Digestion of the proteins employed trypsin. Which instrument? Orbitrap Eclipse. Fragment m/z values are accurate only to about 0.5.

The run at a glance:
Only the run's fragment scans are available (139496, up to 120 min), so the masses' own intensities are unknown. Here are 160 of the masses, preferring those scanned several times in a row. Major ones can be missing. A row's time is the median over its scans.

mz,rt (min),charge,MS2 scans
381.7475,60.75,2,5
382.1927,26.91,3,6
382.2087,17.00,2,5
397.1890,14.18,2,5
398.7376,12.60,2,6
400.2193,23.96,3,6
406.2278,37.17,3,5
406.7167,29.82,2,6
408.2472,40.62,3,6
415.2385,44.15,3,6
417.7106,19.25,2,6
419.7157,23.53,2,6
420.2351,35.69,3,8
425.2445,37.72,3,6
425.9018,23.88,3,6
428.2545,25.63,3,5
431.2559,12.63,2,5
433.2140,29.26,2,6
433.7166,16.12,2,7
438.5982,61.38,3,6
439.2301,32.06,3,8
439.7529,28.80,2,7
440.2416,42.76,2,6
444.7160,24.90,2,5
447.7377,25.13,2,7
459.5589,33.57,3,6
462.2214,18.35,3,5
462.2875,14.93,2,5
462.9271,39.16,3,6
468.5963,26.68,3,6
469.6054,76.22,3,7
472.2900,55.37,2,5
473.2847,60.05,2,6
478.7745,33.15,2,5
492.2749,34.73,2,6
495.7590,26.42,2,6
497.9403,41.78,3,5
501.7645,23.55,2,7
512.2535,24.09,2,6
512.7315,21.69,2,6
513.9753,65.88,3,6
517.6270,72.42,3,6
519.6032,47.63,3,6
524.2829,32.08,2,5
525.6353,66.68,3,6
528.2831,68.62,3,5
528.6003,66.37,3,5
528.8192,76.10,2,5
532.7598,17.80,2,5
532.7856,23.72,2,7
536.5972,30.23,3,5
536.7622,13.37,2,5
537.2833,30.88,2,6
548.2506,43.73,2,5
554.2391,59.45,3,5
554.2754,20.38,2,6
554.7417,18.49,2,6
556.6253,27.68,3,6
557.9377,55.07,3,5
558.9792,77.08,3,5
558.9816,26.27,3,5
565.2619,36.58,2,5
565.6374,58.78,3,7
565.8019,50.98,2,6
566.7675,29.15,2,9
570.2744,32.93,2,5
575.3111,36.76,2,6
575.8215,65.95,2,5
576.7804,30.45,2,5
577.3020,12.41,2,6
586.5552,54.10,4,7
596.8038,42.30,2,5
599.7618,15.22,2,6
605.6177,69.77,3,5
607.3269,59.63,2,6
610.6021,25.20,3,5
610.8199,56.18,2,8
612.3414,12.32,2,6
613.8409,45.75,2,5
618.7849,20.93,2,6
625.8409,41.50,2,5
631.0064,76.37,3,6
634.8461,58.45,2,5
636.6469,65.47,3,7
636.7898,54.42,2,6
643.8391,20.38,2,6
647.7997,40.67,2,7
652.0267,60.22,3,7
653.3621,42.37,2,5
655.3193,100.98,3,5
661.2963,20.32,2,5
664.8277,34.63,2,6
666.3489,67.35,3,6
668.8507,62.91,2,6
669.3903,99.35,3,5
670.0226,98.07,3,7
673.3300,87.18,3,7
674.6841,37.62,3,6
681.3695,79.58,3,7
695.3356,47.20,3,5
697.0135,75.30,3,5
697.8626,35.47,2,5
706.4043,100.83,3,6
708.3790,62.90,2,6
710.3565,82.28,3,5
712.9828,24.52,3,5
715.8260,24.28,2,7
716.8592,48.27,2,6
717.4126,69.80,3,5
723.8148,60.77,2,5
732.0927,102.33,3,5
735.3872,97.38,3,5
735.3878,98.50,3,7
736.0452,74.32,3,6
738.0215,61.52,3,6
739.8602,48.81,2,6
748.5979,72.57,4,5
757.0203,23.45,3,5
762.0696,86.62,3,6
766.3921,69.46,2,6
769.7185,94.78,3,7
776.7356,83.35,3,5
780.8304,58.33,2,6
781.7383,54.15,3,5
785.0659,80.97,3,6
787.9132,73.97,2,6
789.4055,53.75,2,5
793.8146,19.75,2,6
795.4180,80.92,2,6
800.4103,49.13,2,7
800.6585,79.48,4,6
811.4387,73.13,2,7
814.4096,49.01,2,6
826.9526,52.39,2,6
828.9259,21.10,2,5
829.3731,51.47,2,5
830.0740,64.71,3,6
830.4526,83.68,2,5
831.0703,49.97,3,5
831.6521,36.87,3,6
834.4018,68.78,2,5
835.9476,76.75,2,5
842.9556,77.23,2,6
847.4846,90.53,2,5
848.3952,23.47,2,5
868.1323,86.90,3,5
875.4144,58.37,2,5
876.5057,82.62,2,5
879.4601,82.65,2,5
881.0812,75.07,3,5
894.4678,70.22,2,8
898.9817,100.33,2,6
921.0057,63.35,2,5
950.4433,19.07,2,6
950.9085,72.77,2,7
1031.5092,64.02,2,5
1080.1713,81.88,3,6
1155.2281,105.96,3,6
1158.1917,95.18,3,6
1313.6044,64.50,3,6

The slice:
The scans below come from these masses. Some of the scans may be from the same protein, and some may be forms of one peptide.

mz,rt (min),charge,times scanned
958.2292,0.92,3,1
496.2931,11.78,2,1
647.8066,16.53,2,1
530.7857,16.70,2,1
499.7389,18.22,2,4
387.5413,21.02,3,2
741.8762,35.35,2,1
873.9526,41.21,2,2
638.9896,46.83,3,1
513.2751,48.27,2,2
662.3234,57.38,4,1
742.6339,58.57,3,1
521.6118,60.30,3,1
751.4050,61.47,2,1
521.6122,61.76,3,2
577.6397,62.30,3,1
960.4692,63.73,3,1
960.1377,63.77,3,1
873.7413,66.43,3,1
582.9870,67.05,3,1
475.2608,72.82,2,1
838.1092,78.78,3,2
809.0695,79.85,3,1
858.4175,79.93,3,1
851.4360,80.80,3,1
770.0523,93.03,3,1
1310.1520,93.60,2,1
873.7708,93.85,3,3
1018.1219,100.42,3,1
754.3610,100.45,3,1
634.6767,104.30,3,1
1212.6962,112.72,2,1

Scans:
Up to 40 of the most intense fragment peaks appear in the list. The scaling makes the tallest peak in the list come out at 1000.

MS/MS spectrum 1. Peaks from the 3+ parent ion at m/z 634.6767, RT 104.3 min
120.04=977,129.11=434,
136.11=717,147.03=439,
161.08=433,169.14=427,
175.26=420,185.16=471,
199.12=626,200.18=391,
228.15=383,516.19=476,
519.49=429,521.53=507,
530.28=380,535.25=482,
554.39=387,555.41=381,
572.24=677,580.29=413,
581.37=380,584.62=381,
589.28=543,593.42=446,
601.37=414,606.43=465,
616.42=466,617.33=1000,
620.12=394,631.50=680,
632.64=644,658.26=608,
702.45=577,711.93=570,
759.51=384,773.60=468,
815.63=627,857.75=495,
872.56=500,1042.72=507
Top candidate: TSPDAFVQLALQLAHYK
Chance of being right: 70%
Peak annotations:
ion	m/z
y1	147.03
y5	631.50
y6	759.51
y7	872.56
y15^2	857.75
b10^2	516.19
y1-18	129.11
a2	161.08
b11^2 or y15^3	572.24
y16^3 or b6-18	601.37
immonium F	120.04
immonium Y	136.11

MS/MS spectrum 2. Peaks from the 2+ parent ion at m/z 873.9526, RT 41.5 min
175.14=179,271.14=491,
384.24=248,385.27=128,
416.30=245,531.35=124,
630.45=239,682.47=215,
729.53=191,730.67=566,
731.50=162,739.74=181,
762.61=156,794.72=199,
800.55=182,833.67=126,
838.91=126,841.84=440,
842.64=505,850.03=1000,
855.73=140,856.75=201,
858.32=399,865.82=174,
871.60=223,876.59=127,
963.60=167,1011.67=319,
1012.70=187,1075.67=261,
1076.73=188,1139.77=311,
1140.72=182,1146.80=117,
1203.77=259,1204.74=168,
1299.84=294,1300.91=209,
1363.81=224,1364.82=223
Top candidate: AAQLC(+57.02)GAGM(+15.99)AAVVDKIR
Chance of being right: 99%
Peak annotations:
ion	m/z
y1	175.14
y3	416.30
y4	531.35
y5	630.45
y6	729.53
y7	800.55
y8	871.60
y10	1075.67
y11	1146.80
y12	1203.77
y13	1363.81
y13^2	682.47
b3	271.14
b4	384.24
b15^2	730.67
y10 13C	1076.73
y12 13C	1204.74
y13 13C	1364.82

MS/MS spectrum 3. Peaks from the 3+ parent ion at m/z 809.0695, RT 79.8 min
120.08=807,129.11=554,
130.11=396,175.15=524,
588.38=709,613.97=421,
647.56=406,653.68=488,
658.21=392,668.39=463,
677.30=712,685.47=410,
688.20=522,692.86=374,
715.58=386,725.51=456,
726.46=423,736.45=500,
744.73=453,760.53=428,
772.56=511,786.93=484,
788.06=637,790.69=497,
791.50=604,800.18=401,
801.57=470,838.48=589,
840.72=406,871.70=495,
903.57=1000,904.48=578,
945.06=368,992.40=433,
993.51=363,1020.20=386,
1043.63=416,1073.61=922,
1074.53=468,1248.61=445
Top candidate: KENAEISWDQSAEVLHNWIR
Chance of being right: 99%
Peak annotations:
ion	m/z
y1	175.15
y4	588.38
y5	725.51
y6	838.48
y11^2	677.30
y16^2	992.40
b6	685.47
b7	772.56
b9	1073.61
b13^2	744.73
b9 13C	1074.53

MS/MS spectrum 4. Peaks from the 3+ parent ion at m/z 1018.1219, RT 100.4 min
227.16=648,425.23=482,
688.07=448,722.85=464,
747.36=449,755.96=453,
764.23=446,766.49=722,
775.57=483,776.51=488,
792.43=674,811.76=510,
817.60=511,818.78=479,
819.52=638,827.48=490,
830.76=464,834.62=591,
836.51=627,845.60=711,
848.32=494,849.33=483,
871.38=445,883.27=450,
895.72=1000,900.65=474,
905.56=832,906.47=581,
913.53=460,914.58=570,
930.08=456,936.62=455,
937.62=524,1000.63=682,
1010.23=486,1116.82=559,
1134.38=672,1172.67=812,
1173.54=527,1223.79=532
Top candidate: LLASEIYDILQSSNM(+15.99)ADGDSFNEM(+15.99)NSR
Chance of being right: 60%
Peak annotations:
ion	m/z
y6	766.49
y7	913.53
y8	1000.63
y10	1172.67
b2	227.16
b8	905.56
b15^2	848.32
b8 13C	906.47
y10 13C	1173.54

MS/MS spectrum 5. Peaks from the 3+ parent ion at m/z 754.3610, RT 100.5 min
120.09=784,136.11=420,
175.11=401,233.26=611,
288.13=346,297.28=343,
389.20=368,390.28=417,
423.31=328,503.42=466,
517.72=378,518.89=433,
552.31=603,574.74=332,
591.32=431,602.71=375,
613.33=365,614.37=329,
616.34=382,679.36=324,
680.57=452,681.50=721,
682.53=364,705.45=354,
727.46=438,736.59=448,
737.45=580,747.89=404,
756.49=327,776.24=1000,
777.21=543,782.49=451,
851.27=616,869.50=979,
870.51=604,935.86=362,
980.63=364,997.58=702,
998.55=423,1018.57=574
Top candidate: FIELLC(+57.02)LDC(+57.02)VQSTEEFTR with an M+1 precursor
Chance of being right: 90%
Peak annotations:
ion	m/z
y1	175.11
y3	423.31
y4	552.31
y5	681.50
y6	782.49
y7	869.50
y8	997.58
b3	390.28
b4	503.42
a2	233.26
immonium F	120.09
y5 13C	682.53
y7 13C	870.51
y8 13C	998.55

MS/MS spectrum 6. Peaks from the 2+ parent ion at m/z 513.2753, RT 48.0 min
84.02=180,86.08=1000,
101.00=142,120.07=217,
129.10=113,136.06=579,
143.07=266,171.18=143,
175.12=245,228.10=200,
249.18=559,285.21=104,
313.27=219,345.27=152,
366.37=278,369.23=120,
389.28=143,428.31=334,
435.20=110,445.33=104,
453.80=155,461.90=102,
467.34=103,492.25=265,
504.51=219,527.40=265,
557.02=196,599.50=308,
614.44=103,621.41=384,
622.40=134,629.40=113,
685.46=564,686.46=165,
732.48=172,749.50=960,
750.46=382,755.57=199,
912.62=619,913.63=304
Top candidate: LYQEFGIR
Chance of being right: 95%
Peak annotations:
ion	m/z
y1	175.12
y3	345.27
y4	492.25
y5	621.41
y6	749.50
y7	912.62
y6-17	732.48
a2	249.18
parent-18^2	504.51
immonium F	120.07
immonium Y	136.06
y5 13C	622.40
y6 13C	750.46
y7 13C	913.63

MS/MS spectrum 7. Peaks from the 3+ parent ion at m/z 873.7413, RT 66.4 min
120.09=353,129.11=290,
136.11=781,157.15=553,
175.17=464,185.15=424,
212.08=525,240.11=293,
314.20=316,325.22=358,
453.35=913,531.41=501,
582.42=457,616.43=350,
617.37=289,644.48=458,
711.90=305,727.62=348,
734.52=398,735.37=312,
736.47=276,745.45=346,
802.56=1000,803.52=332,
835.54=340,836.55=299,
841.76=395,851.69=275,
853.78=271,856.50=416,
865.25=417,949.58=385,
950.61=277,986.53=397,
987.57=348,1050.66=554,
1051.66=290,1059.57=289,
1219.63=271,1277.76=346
Top candidate: AIEIDNKC(+57.02)DFAYETM(+15.99)GTIEVQR
Chance of being right: 99%
Peak annotations:
ion	m/z
y1	175.17
y4	531.41
y5	644.48
y6	745.45
y7	802.56
y8	949.58
y9	1050.66
b2	185.15
b3	314.20
b9	1059.57
b11	1277.76
b12-18^2	711.90
a2 or y1-18	157.15
immonium F	120.09
immonium Y	136.11
y7 13C	803.52
y8 13C	950.61
y9 13C	1051.66

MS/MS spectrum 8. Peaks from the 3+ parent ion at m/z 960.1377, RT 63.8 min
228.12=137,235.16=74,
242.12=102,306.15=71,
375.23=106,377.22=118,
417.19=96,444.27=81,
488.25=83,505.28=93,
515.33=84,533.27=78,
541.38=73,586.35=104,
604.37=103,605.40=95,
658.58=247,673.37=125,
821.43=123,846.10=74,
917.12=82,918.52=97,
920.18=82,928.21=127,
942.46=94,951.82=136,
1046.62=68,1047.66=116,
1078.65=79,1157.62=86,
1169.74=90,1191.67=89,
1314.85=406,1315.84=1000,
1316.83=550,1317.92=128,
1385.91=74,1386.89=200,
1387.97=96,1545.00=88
Top candidate: LQVTEHLPEKIESSLQEDEPENDAK
Chance of being right: 90%
Peak annotations:
ion	m/z
y6	673.37
y9	1046.62
b2	242.12
b7	821.43
b8	918.52
b9	1047.66
b16^2	917.12
b10-18	1157.62

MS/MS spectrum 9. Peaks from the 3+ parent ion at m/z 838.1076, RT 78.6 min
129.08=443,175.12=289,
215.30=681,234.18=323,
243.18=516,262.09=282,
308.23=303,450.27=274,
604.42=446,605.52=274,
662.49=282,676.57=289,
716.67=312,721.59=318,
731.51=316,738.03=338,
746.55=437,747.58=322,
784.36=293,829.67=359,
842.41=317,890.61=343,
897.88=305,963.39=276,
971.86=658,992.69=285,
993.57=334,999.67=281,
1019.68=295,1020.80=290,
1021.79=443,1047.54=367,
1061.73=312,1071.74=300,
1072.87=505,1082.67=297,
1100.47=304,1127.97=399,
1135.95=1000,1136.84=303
Top candidate: LEAGTVFINTYNKTDVAAPFGGVK
Chance of being right: 90%
Peak annotations:
ion	m/z
y6	604.42
y8	746.55
y11	1061.73
y15^2	784.36
y17^2	897.88
y18^2	971.86
y20^2	1071.74
y21^2	1100.47
y22^2	1135.95
b2	243.18
b12^2	662.49
y18-17^2	963.39
a2	215.30

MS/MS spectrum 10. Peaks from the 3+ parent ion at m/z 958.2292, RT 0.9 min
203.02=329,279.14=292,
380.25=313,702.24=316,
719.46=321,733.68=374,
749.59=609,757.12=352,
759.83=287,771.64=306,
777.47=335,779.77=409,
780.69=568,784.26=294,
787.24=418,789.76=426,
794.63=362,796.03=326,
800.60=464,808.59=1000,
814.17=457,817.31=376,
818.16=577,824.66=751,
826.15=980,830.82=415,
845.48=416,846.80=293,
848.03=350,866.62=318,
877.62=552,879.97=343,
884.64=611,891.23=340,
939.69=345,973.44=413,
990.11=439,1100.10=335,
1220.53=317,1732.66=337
Top candidate: FIQGYLGAVISAVSIAVGLNVLVQKANK
Chance of being right: 60%
Peak annotations:
ion	m/z
y7	800.60
y15^2	777.47
b12	1220.53
b16^2	796.03
b17^2	845.48
b16-18^2	787.24

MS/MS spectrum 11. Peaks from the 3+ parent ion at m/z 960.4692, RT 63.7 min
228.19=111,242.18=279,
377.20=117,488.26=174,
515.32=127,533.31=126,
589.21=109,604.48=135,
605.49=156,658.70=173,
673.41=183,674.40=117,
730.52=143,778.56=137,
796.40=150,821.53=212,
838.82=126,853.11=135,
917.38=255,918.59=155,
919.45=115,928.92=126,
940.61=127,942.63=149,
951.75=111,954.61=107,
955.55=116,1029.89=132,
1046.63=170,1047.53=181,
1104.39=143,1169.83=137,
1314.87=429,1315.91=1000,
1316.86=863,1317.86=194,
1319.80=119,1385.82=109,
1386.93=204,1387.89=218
Top candidate: LQVTEHLPEKIESSLQEDEPENDAK with an M+1 precursor
Chance of being right: 80%
Peak annotations:
ion	m/z
y6	673.41
y8	917.38
y9	1046.63
b2	242.18
b7	821.53
b9	1047.53
b15^2	853.11

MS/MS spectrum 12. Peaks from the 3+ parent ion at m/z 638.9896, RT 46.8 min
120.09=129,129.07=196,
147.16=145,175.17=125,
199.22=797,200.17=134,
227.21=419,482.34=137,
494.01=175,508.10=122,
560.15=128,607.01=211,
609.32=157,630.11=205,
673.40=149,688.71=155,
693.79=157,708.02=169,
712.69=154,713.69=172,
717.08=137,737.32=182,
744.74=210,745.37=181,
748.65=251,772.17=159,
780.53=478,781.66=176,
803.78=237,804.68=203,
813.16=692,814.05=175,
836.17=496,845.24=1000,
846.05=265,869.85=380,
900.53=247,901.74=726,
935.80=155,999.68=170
Top candidate: ILEANM(+15.99)DIVYKDM(+15.99)VTK
Chance of being right: 99%
Peak annotations:
ion	m/z
y1	147.16
y5	609.32
y6	737.32
y7	900.53
y8	999.68
y12^2	744.74
y13^2	780.53
y14^2	845.24
y15^2	901.74
b2	227.21
y1-18	129.07
y14-18^2	836.17
a2	199.22

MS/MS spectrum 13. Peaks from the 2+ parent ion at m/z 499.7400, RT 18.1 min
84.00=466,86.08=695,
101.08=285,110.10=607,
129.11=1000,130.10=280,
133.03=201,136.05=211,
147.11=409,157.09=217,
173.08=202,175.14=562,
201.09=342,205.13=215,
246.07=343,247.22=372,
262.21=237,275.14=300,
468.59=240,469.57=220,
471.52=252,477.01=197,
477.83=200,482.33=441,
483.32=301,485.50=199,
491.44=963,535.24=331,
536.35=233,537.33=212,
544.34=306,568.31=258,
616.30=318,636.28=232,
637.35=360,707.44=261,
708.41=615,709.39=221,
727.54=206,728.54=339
Top candidate: QYATC(+57.02)LSR
Chance of being right: 90%
Peak annotations:
ion	m/z
y1	175.14
y2	262.21
y4	535.24
y5	636.28
y6	707.44
y1-18	157.09
b2-17	275.14
a1	101.08
immonium L/I	86.08
immonium Y	136.05

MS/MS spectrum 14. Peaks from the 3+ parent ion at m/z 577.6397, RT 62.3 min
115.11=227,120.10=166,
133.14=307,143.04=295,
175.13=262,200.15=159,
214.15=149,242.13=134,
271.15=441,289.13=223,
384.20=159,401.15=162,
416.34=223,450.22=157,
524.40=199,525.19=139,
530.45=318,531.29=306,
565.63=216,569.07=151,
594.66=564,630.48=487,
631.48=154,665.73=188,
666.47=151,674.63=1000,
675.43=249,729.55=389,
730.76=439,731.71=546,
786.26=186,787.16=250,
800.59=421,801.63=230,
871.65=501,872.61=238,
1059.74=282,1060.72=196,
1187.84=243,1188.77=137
Relative to scan 2, this peptide measures about 15.99 Da lighter. Shared peaks include that scan's b3, b4, y1, y3, y5, y6, y7 and y8. Moved by the same mass, divided by the ion's charge: scan 2's y10 to 1059.74, y12 to 1187.84, y13^2 to 674.63.
Top candidate: AAQLC(+57.02)GAGMAAVVDKIR
Chance of being right: 99%
Peak annotations:
ion	m/z
y1	175.13
y3	416.34
y5	630.48
y6	729.55
y7	800.59
y7^2	401.15
y8	871.65
y10	1059.74
y10^2	530.45
y12	1187.84
y12^2	594.66
y13^2	674.63
y13^3	450.22
y14^2	730.76
b2	143.04
b3	271.15
b4	384.20
a2	115.11
y5 13C	631.48
y7 13C	801.63
y8 13C	872.61
y10 13C	1060.72
y12 13C	1188.77

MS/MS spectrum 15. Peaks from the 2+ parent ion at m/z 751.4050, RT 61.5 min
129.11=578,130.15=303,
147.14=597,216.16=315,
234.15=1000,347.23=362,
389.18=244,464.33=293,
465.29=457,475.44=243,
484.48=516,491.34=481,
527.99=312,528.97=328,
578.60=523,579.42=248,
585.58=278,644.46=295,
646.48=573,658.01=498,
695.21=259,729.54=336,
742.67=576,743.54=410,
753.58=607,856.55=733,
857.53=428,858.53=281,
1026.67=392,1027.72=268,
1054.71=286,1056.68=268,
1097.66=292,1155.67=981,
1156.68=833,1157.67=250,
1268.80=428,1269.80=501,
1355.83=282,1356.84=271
Top candidate: QM(+15.99)AADLLASAPAAKK
Chance of being right: 20%
Other possibilities: ESQRSGNVAELALK (15%)
Different peptides fit this precursor.
Peak annotations (best match):
ion	m/z
y1	147.14
y6	585.58
y8	743.54
y9	856.55
y12	1155.67
y12^2	578.60
b3	347.23
b6	646.48
b14	1355.83
y1-18	129.11
parent-18^2	742.67
y9 13C	857.53
b14 13C	1356.84

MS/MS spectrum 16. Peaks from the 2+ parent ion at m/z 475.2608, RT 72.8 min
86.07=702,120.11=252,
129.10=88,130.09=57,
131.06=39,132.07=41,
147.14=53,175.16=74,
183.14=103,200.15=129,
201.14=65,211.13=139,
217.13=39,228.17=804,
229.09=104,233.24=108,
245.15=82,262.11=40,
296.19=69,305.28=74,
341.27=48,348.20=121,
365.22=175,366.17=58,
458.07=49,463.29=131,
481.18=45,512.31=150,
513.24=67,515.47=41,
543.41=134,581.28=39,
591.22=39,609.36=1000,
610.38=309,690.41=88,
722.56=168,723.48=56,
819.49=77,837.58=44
Top candidate: KVLC(+57.02)STGGK
Chance of being right: 45%
Peak annotations:
ion	m/z
y1	147.14
y6	609.36
y6^2	305.28
y7	722.56
b2	228.17
b3	341.27
y1-18	129.10
y6-18	591.22
b2-17	211.13
a2	200.15
immonium L/I	86.07
y6 13C	610.38
y7 13C	723.48

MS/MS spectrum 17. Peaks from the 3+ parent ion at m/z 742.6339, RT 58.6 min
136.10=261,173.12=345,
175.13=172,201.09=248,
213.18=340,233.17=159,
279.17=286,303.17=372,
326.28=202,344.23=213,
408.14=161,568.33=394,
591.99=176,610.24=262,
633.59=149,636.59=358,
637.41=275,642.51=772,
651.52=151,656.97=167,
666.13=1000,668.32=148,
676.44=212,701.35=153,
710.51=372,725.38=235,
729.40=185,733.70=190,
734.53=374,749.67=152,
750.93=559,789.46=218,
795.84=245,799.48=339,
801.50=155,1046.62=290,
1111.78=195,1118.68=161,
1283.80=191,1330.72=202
Top candidate: VEDYEPYPDDGM(+15.99)GYGDYPK
Chance of being right: 90%
Peak annotations:
ion	m/z
y7	799.48
y10	1118.68
y12	1330.72
y12^2	666.13
y14^2	795.84
b3	344.23
b5	636.59
y6-17	725.38
y12-18^2	656.97
b3-18	326.28
immonium Y	136.10

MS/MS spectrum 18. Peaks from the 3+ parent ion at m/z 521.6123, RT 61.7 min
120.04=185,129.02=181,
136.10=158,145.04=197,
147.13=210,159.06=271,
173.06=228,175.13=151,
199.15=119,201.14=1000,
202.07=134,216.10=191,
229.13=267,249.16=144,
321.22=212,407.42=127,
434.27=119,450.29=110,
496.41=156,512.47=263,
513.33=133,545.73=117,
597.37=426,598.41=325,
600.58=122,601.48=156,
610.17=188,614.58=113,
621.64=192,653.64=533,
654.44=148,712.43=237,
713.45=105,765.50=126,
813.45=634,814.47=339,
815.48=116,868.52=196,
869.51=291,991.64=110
Top candidate: ASVSQVEADLKM(+15.99)LR
Chance of being right: 99%
Peak annotations:
ion	m/z
y1	175.13
y8	991.64
y8^2	496.41
y9^2	545.73
y10^2	610.17
y11^2	653.64
b2	159.06

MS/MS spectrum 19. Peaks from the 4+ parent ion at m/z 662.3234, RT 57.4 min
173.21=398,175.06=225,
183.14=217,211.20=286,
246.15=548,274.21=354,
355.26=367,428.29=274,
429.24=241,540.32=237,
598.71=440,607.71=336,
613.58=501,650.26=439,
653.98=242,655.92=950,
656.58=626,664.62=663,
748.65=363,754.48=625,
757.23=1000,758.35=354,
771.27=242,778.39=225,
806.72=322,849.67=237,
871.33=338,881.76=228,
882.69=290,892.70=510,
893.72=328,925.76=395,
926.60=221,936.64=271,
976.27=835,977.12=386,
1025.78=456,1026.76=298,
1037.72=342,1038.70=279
Top candidate: C(+57.02)ILPLVTSGDEEEEKDYKGPNPR
Chance of being right: 90%
Peak annotations:
ion	m/z
y1	175.06
y5	540.32
y15^2	881.76
y16^2	925.76
y17^2	976.27
y18^2	1025.78
b2	274.21
a2	246.15
b20^3 or y20^3	754.48

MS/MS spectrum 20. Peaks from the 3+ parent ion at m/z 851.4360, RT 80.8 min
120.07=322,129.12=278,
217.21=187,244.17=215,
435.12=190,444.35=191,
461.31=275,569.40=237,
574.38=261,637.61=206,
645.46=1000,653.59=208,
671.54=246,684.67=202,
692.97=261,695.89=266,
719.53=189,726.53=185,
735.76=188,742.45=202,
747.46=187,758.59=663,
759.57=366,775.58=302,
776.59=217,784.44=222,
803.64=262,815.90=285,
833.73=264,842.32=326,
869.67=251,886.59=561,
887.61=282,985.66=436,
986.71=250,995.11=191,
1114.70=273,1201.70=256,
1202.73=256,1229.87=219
Top candidate: LKDVISM(+15.99)NASEFSEVQIALNEAK
Chance of being right: 90%
Peak annotations:
ion	m/z
y4	461.31
y5	574.38
y6	645.46
y7	758.59
y8	886.59
y9	985.66
y10	1114.70
y11	1201.70
b5	569.40
b7	803.64
b14^2	784.44
y1-18	129.12
b14-18^2	775.58
immonium F	120.07
y7 13C	759.57
y8 13C	887.61
y9 13C	986.71

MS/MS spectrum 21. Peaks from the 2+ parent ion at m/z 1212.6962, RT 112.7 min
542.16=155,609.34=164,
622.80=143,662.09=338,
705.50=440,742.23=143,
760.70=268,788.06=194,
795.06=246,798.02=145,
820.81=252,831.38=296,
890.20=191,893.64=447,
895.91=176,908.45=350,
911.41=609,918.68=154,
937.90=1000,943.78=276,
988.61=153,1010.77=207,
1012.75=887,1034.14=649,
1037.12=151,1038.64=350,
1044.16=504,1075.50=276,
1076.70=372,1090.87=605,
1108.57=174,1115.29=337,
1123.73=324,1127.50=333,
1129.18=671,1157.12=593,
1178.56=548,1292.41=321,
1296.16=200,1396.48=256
Top candidate: LHFIRLLAGGPAKQLEALSYAR
Chance of being right: 40%
Peak annotations:
ion	m/z
y5	609.34
y10	1178.56
b7	893.64

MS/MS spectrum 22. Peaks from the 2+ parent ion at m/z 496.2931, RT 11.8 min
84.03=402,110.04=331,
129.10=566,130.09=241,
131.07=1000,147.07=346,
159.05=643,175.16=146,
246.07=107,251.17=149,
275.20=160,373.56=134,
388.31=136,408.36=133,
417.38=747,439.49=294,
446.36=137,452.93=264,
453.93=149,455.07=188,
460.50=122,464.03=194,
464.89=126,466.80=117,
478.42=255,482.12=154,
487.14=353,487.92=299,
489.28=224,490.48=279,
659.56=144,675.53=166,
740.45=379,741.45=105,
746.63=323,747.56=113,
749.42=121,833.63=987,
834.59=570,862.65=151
Top candidate: SASKKTEIK
Chance of being right: 99%
Peak annotations:
ion	m/z
y1	147.07
y4	490.48
y6	746.63
y7	833.63
y7^2	417.38
y8^2	452.93
b2	159.05
b3	246.07
y1-18	129.10
a2	131.07
parent-18^2	487.14
y6 13C	747.56
y7 13C	834.59

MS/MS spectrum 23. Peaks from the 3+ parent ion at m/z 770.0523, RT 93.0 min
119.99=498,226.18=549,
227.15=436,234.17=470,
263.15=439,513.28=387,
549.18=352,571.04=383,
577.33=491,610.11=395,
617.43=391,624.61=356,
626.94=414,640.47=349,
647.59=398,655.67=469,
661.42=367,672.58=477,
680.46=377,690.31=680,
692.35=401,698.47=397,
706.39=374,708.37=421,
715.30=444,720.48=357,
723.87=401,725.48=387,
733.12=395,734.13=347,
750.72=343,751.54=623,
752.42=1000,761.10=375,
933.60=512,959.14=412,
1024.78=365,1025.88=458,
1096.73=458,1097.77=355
Top candidate: NFESLSEAFSVASAAAVLSHNR with an M+1 precursor
Chance of being right: 80%
Peak annotations:
ion	m/z
y6	725.48
y10	1025.88
y11	1096.73
y11^2	549.18
y19^2	959.14
y11 13C	1097.77

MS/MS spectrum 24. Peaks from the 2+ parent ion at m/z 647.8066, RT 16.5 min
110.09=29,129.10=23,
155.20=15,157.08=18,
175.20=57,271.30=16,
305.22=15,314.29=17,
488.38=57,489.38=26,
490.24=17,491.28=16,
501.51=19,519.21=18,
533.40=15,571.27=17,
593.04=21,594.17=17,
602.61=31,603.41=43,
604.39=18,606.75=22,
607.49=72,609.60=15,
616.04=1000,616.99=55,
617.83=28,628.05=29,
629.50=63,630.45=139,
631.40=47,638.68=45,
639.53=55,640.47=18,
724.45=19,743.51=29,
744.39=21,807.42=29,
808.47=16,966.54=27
Top candidate: RM(+15.99)GESDDSILR
Chance of being right: 80%
Peak annotations:
ion	m/z
y1	175.20
y4	488.38
y5	603.41
b7	807.42
a1	129.10
y5 13C	604.39
b7 13C	808.47

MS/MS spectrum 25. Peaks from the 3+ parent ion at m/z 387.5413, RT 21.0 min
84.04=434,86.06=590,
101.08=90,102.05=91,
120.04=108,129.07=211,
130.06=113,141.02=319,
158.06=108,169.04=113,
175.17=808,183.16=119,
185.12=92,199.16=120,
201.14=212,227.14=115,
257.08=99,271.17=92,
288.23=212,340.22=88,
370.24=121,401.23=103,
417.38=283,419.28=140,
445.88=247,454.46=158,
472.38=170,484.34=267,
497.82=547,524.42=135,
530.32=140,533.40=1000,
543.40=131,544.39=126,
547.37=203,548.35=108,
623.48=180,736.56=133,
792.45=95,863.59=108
Top candidate: KQLQDEMLR
Chance of being right: 98%
Peak annotations:
ion	m/z
y1	175.17
y2	288.23
y3	419.28
b2	257.08
b2^2	129.07
b3	370.24
y2-17	271.17
y3-18	401.23
y4-18	530.32
a1	101.08
immonium L/I	86.06

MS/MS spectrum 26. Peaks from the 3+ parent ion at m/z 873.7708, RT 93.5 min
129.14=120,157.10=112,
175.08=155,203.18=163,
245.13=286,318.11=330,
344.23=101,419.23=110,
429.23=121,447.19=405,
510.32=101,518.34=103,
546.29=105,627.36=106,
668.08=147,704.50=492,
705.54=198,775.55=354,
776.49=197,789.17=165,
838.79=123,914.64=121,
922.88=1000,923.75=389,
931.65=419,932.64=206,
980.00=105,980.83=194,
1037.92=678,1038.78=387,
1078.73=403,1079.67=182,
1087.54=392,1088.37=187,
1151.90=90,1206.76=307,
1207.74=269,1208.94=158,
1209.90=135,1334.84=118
Top candidate: SDDEVDDPAVELKQFGVAPFTIAR
Chance of being right: 99%
Peak annotations:
ion	m/z
y6	704.50
y7	775.55
y9	931.65
y10	1078.73
y11	1206.76
y12	1334.84
y12^2	668.08
y14^2	789.17
y15^2	838.79
y18^2	980.00
y19^2	1037.92
y20^2	1087.54
y21^2	1151.90
b2	203.18
b3	318.11
b4	447.19
b5	546.29
b4-18	429.23
a4	419.23
a5	518.34
y1 or a2	175.08
y9-17 or b17-17^2	914.64
y17^2 or b17^2	922.88
y6 13C	705.54
y7 13C	776.49
y9 13C	932.64
y10 13C	1079.67
y11 13C	1207.74

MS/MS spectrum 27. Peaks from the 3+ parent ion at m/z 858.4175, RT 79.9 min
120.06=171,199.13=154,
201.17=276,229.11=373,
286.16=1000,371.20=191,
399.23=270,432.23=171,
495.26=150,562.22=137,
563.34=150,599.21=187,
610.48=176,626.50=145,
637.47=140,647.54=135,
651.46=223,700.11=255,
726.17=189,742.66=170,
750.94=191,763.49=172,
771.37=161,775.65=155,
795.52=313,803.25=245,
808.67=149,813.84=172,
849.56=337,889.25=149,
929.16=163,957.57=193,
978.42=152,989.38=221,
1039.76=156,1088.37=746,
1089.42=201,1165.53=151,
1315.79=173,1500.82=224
Top candidate: DLGLPTEAYISVEEVHDDGTPTSK
Chance of being right: 90%
Peak annotations:
ion	m/z
y4	432.23
y9	957.57
y14	1500.82
y14^2	750.94
y16^2	889.25
y18^2	989.38
y19^2	1039.76
y20^2	1088.37
y21^3	763.49
b2	229.11
b3	286.16
b4	399.23
y8-17	803.25
a2	201.17
a4	371.20

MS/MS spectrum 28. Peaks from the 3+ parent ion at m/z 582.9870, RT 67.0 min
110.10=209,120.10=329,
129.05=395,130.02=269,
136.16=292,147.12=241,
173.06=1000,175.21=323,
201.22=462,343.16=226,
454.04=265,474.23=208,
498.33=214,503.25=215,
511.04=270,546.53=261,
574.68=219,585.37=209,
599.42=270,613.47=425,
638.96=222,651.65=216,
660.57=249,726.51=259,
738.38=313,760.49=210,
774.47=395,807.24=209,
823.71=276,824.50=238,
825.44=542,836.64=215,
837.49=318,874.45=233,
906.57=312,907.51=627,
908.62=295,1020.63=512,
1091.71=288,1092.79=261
Top candidate: not identified

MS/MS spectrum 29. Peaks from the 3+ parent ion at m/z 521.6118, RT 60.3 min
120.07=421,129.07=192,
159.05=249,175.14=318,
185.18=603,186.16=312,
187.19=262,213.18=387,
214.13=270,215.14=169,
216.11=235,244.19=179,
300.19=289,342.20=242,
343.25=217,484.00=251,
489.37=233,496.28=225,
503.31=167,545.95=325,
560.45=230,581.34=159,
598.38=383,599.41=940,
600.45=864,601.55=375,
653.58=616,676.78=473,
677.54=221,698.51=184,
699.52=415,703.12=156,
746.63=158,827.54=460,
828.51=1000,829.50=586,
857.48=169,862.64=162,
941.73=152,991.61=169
Same precursor as scan 18. Recurring here: that scan's b2, y1, y8, y8^2, y9^2 and y11^2.
Top candidate: ASVSQVEADLKM(+15.99)LR
Chance of being right: 99%
Peak annotations:
ion	m/z
y1	175.14
y7	862.64
y8	991.61
y8^2	496.28
y9^2	545.95
y11^2	653.58
y12^2	703.12
y13^2	746.63
b2	159.05
b7-18^2	342.20

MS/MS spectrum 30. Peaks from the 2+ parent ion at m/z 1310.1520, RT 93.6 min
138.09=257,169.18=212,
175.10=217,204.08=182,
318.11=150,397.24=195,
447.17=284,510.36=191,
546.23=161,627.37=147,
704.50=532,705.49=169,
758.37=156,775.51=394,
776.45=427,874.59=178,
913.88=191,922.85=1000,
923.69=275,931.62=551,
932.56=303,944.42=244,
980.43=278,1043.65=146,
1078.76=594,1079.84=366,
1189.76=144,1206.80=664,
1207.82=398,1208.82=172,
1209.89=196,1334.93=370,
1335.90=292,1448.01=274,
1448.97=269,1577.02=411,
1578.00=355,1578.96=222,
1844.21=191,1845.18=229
The same neutral mass as scan 26, at another charge and at about the same time. Shared peaks include that scan's b5, y6, y7, y9, y10, y11, y12 and y18^2.
Top candidate: SDDEVDDPAVELKQFGVAPFTIAR
Chance of being right: 99%
Peak annotations:
ion	m/z
y6	704.50
y7	775.51
y8	874.59
y9	931.62
y10	1078.76
y11	1206.80
y12	1334.93
y13	1448.01
y14	1577.02
y17	1844.21
y17^2	922.85
y18^2	980.43
b3	318.11
b4	447.17
b5	546.23
b7	776.45
b9	944.42
b10	1043.65
y11-17	1189.76
b7-18	758.37
a2 or y1	175.10
y6 13C	705.49
y9 13C	932.56
y10 13C	1079.84
y11 13C	1207.82
y12 13C	1335.90
y13 13C	1448.97
y14 13C	1578.00
y17 13C	1845.18

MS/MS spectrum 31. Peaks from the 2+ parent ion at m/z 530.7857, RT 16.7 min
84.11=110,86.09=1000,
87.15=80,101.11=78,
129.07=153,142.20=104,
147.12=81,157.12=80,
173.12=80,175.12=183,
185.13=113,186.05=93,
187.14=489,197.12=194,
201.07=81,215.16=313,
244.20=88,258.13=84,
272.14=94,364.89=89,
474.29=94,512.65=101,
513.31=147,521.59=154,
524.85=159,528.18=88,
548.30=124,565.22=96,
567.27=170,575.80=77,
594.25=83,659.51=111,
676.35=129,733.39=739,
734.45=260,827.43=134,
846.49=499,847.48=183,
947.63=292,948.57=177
Top candidate: ITIGQGNTEK
Chance of being right: 95%
Peak annotations:
ion	m/z
y1	147.12
y5	548.30
y6	676.35
y7	733.39
y8	846.49
y9	947.63
b2	215.16
b5	513.31
y1-18	129.07
y2-18	258.13
b2-18	197.12
a2	187.14
y4-17 or y9^2	474.29
y7 13C	734.45
y8 13C	847.48
y9 13C	948.57

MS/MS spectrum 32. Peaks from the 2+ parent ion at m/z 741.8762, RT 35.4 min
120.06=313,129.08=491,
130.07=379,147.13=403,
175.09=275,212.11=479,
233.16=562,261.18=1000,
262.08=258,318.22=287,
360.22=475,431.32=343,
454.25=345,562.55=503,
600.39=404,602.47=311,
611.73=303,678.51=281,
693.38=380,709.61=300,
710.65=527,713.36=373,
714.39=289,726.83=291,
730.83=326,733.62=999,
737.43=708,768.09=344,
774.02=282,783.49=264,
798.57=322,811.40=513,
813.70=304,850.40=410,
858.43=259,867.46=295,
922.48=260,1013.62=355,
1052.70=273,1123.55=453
Top candidate: LFVALQGC(+57.02)M(+15.99)DKGK
Chance of being right: 90%
Peak annotations:
ion	m/z
y1	147.13
y7	811.40
y9	1052.70
y10	1123.55
y10^2	562.55
y11^2	611.73
b2	261.18
b3	360.22
b4	431.32
y1-18	129.08
y8-17	922.48
a2	233.16
immonium F	120.06

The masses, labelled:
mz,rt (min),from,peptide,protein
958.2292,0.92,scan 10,FIQGYLGAVISAVSIAVGLNVLVQKANK (uncertain),-
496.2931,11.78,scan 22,SASKKTEIK,-
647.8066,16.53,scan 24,RM(+15.99)GESDDSILR (uncertain),-
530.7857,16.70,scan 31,ITIGQGNTEK,-
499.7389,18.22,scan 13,QYATC(+57.02)LSR,-
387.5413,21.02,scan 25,KQLQDEMLR,-
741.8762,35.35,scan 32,LFVALQGC(+57.02)M(+15.99)DKGK,-
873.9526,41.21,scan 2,AAQLC(+57.02)GAGM(+15.99)AAVVDKIR,-
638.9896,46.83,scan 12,ILEANM(+15.99)DIVYKDM(+15.99)VTK,-
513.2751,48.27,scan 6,LYQEFGIR,-
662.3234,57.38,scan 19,C(+57.02)ILPLVTSGDEEEEKDYKGPNPR,-
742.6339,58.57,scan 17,VEDYEPYPDDGM(+15.99)GYGDYPK,-
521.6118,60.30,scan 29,ASVSQVEADLKM(+15.99)LR,-
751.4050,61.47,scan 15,QM(+15.99)AADLLASAPAAKK (only a guess),-
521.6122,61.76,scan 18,ASVSQVEADLKM(+15.99)LR,-
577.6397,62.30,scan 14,AAQLC(+57.02)GAGMAAVVDKIR,-
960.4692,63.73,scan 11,LQVTEHLPEKIESSLQEDEPENDAK with an M+1 precursor (uncertain),-
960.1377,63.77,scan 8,LQVTEHLPEKIESSLQEDEPENDAK,-
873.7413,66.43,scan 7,AIEIDNKC(+57.02)DFAYETM(+15.99)GTIEVQR,-
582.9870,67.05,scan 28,unlabelled,-
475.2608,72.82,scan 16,KVLC(+57.02)STGGK (only a guess),-
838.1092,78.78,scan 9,LEAGTVFINTYNKTDVAAPFGGVK,-
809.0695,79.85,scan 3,KENAEISWDQSAEVLHNWIR,-
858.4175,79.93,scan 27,DLGLPTEAYISVEEVHDDGTPTSK,-
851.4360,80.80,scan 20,LKDVISM(+15.99)NASEFSEVQIALNEAK,-
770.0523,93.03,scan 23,NFESLSEAFSVASAAAVLSHNR with an M+1 precursor (uncertain),-
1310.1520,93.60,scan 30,SDDEVDDPAVELKQFGVAPFTIAR,-
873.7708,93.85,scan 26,SDDEVDDPAVELKQFGVAPFTIAR,-
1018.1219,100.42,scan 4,LLASEIYDILQSSNM(+15.99)ADGDSFNEM(+15.99)NSR (uncertain),-
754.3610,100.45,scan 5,FIELLC(+57.02)LDC(+57.02)VQSTEEFTR with an M+1 precursor,Spindle assembly abnormal protein 6 N-terminal domain-containing protein (A0A125YIU0)
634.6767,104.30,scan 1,TSPDAFVQLALQLAHYK (uncertain),-
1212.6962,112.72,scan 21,LHFIRLLAGGPAKQLEALSYAR (only a guess),-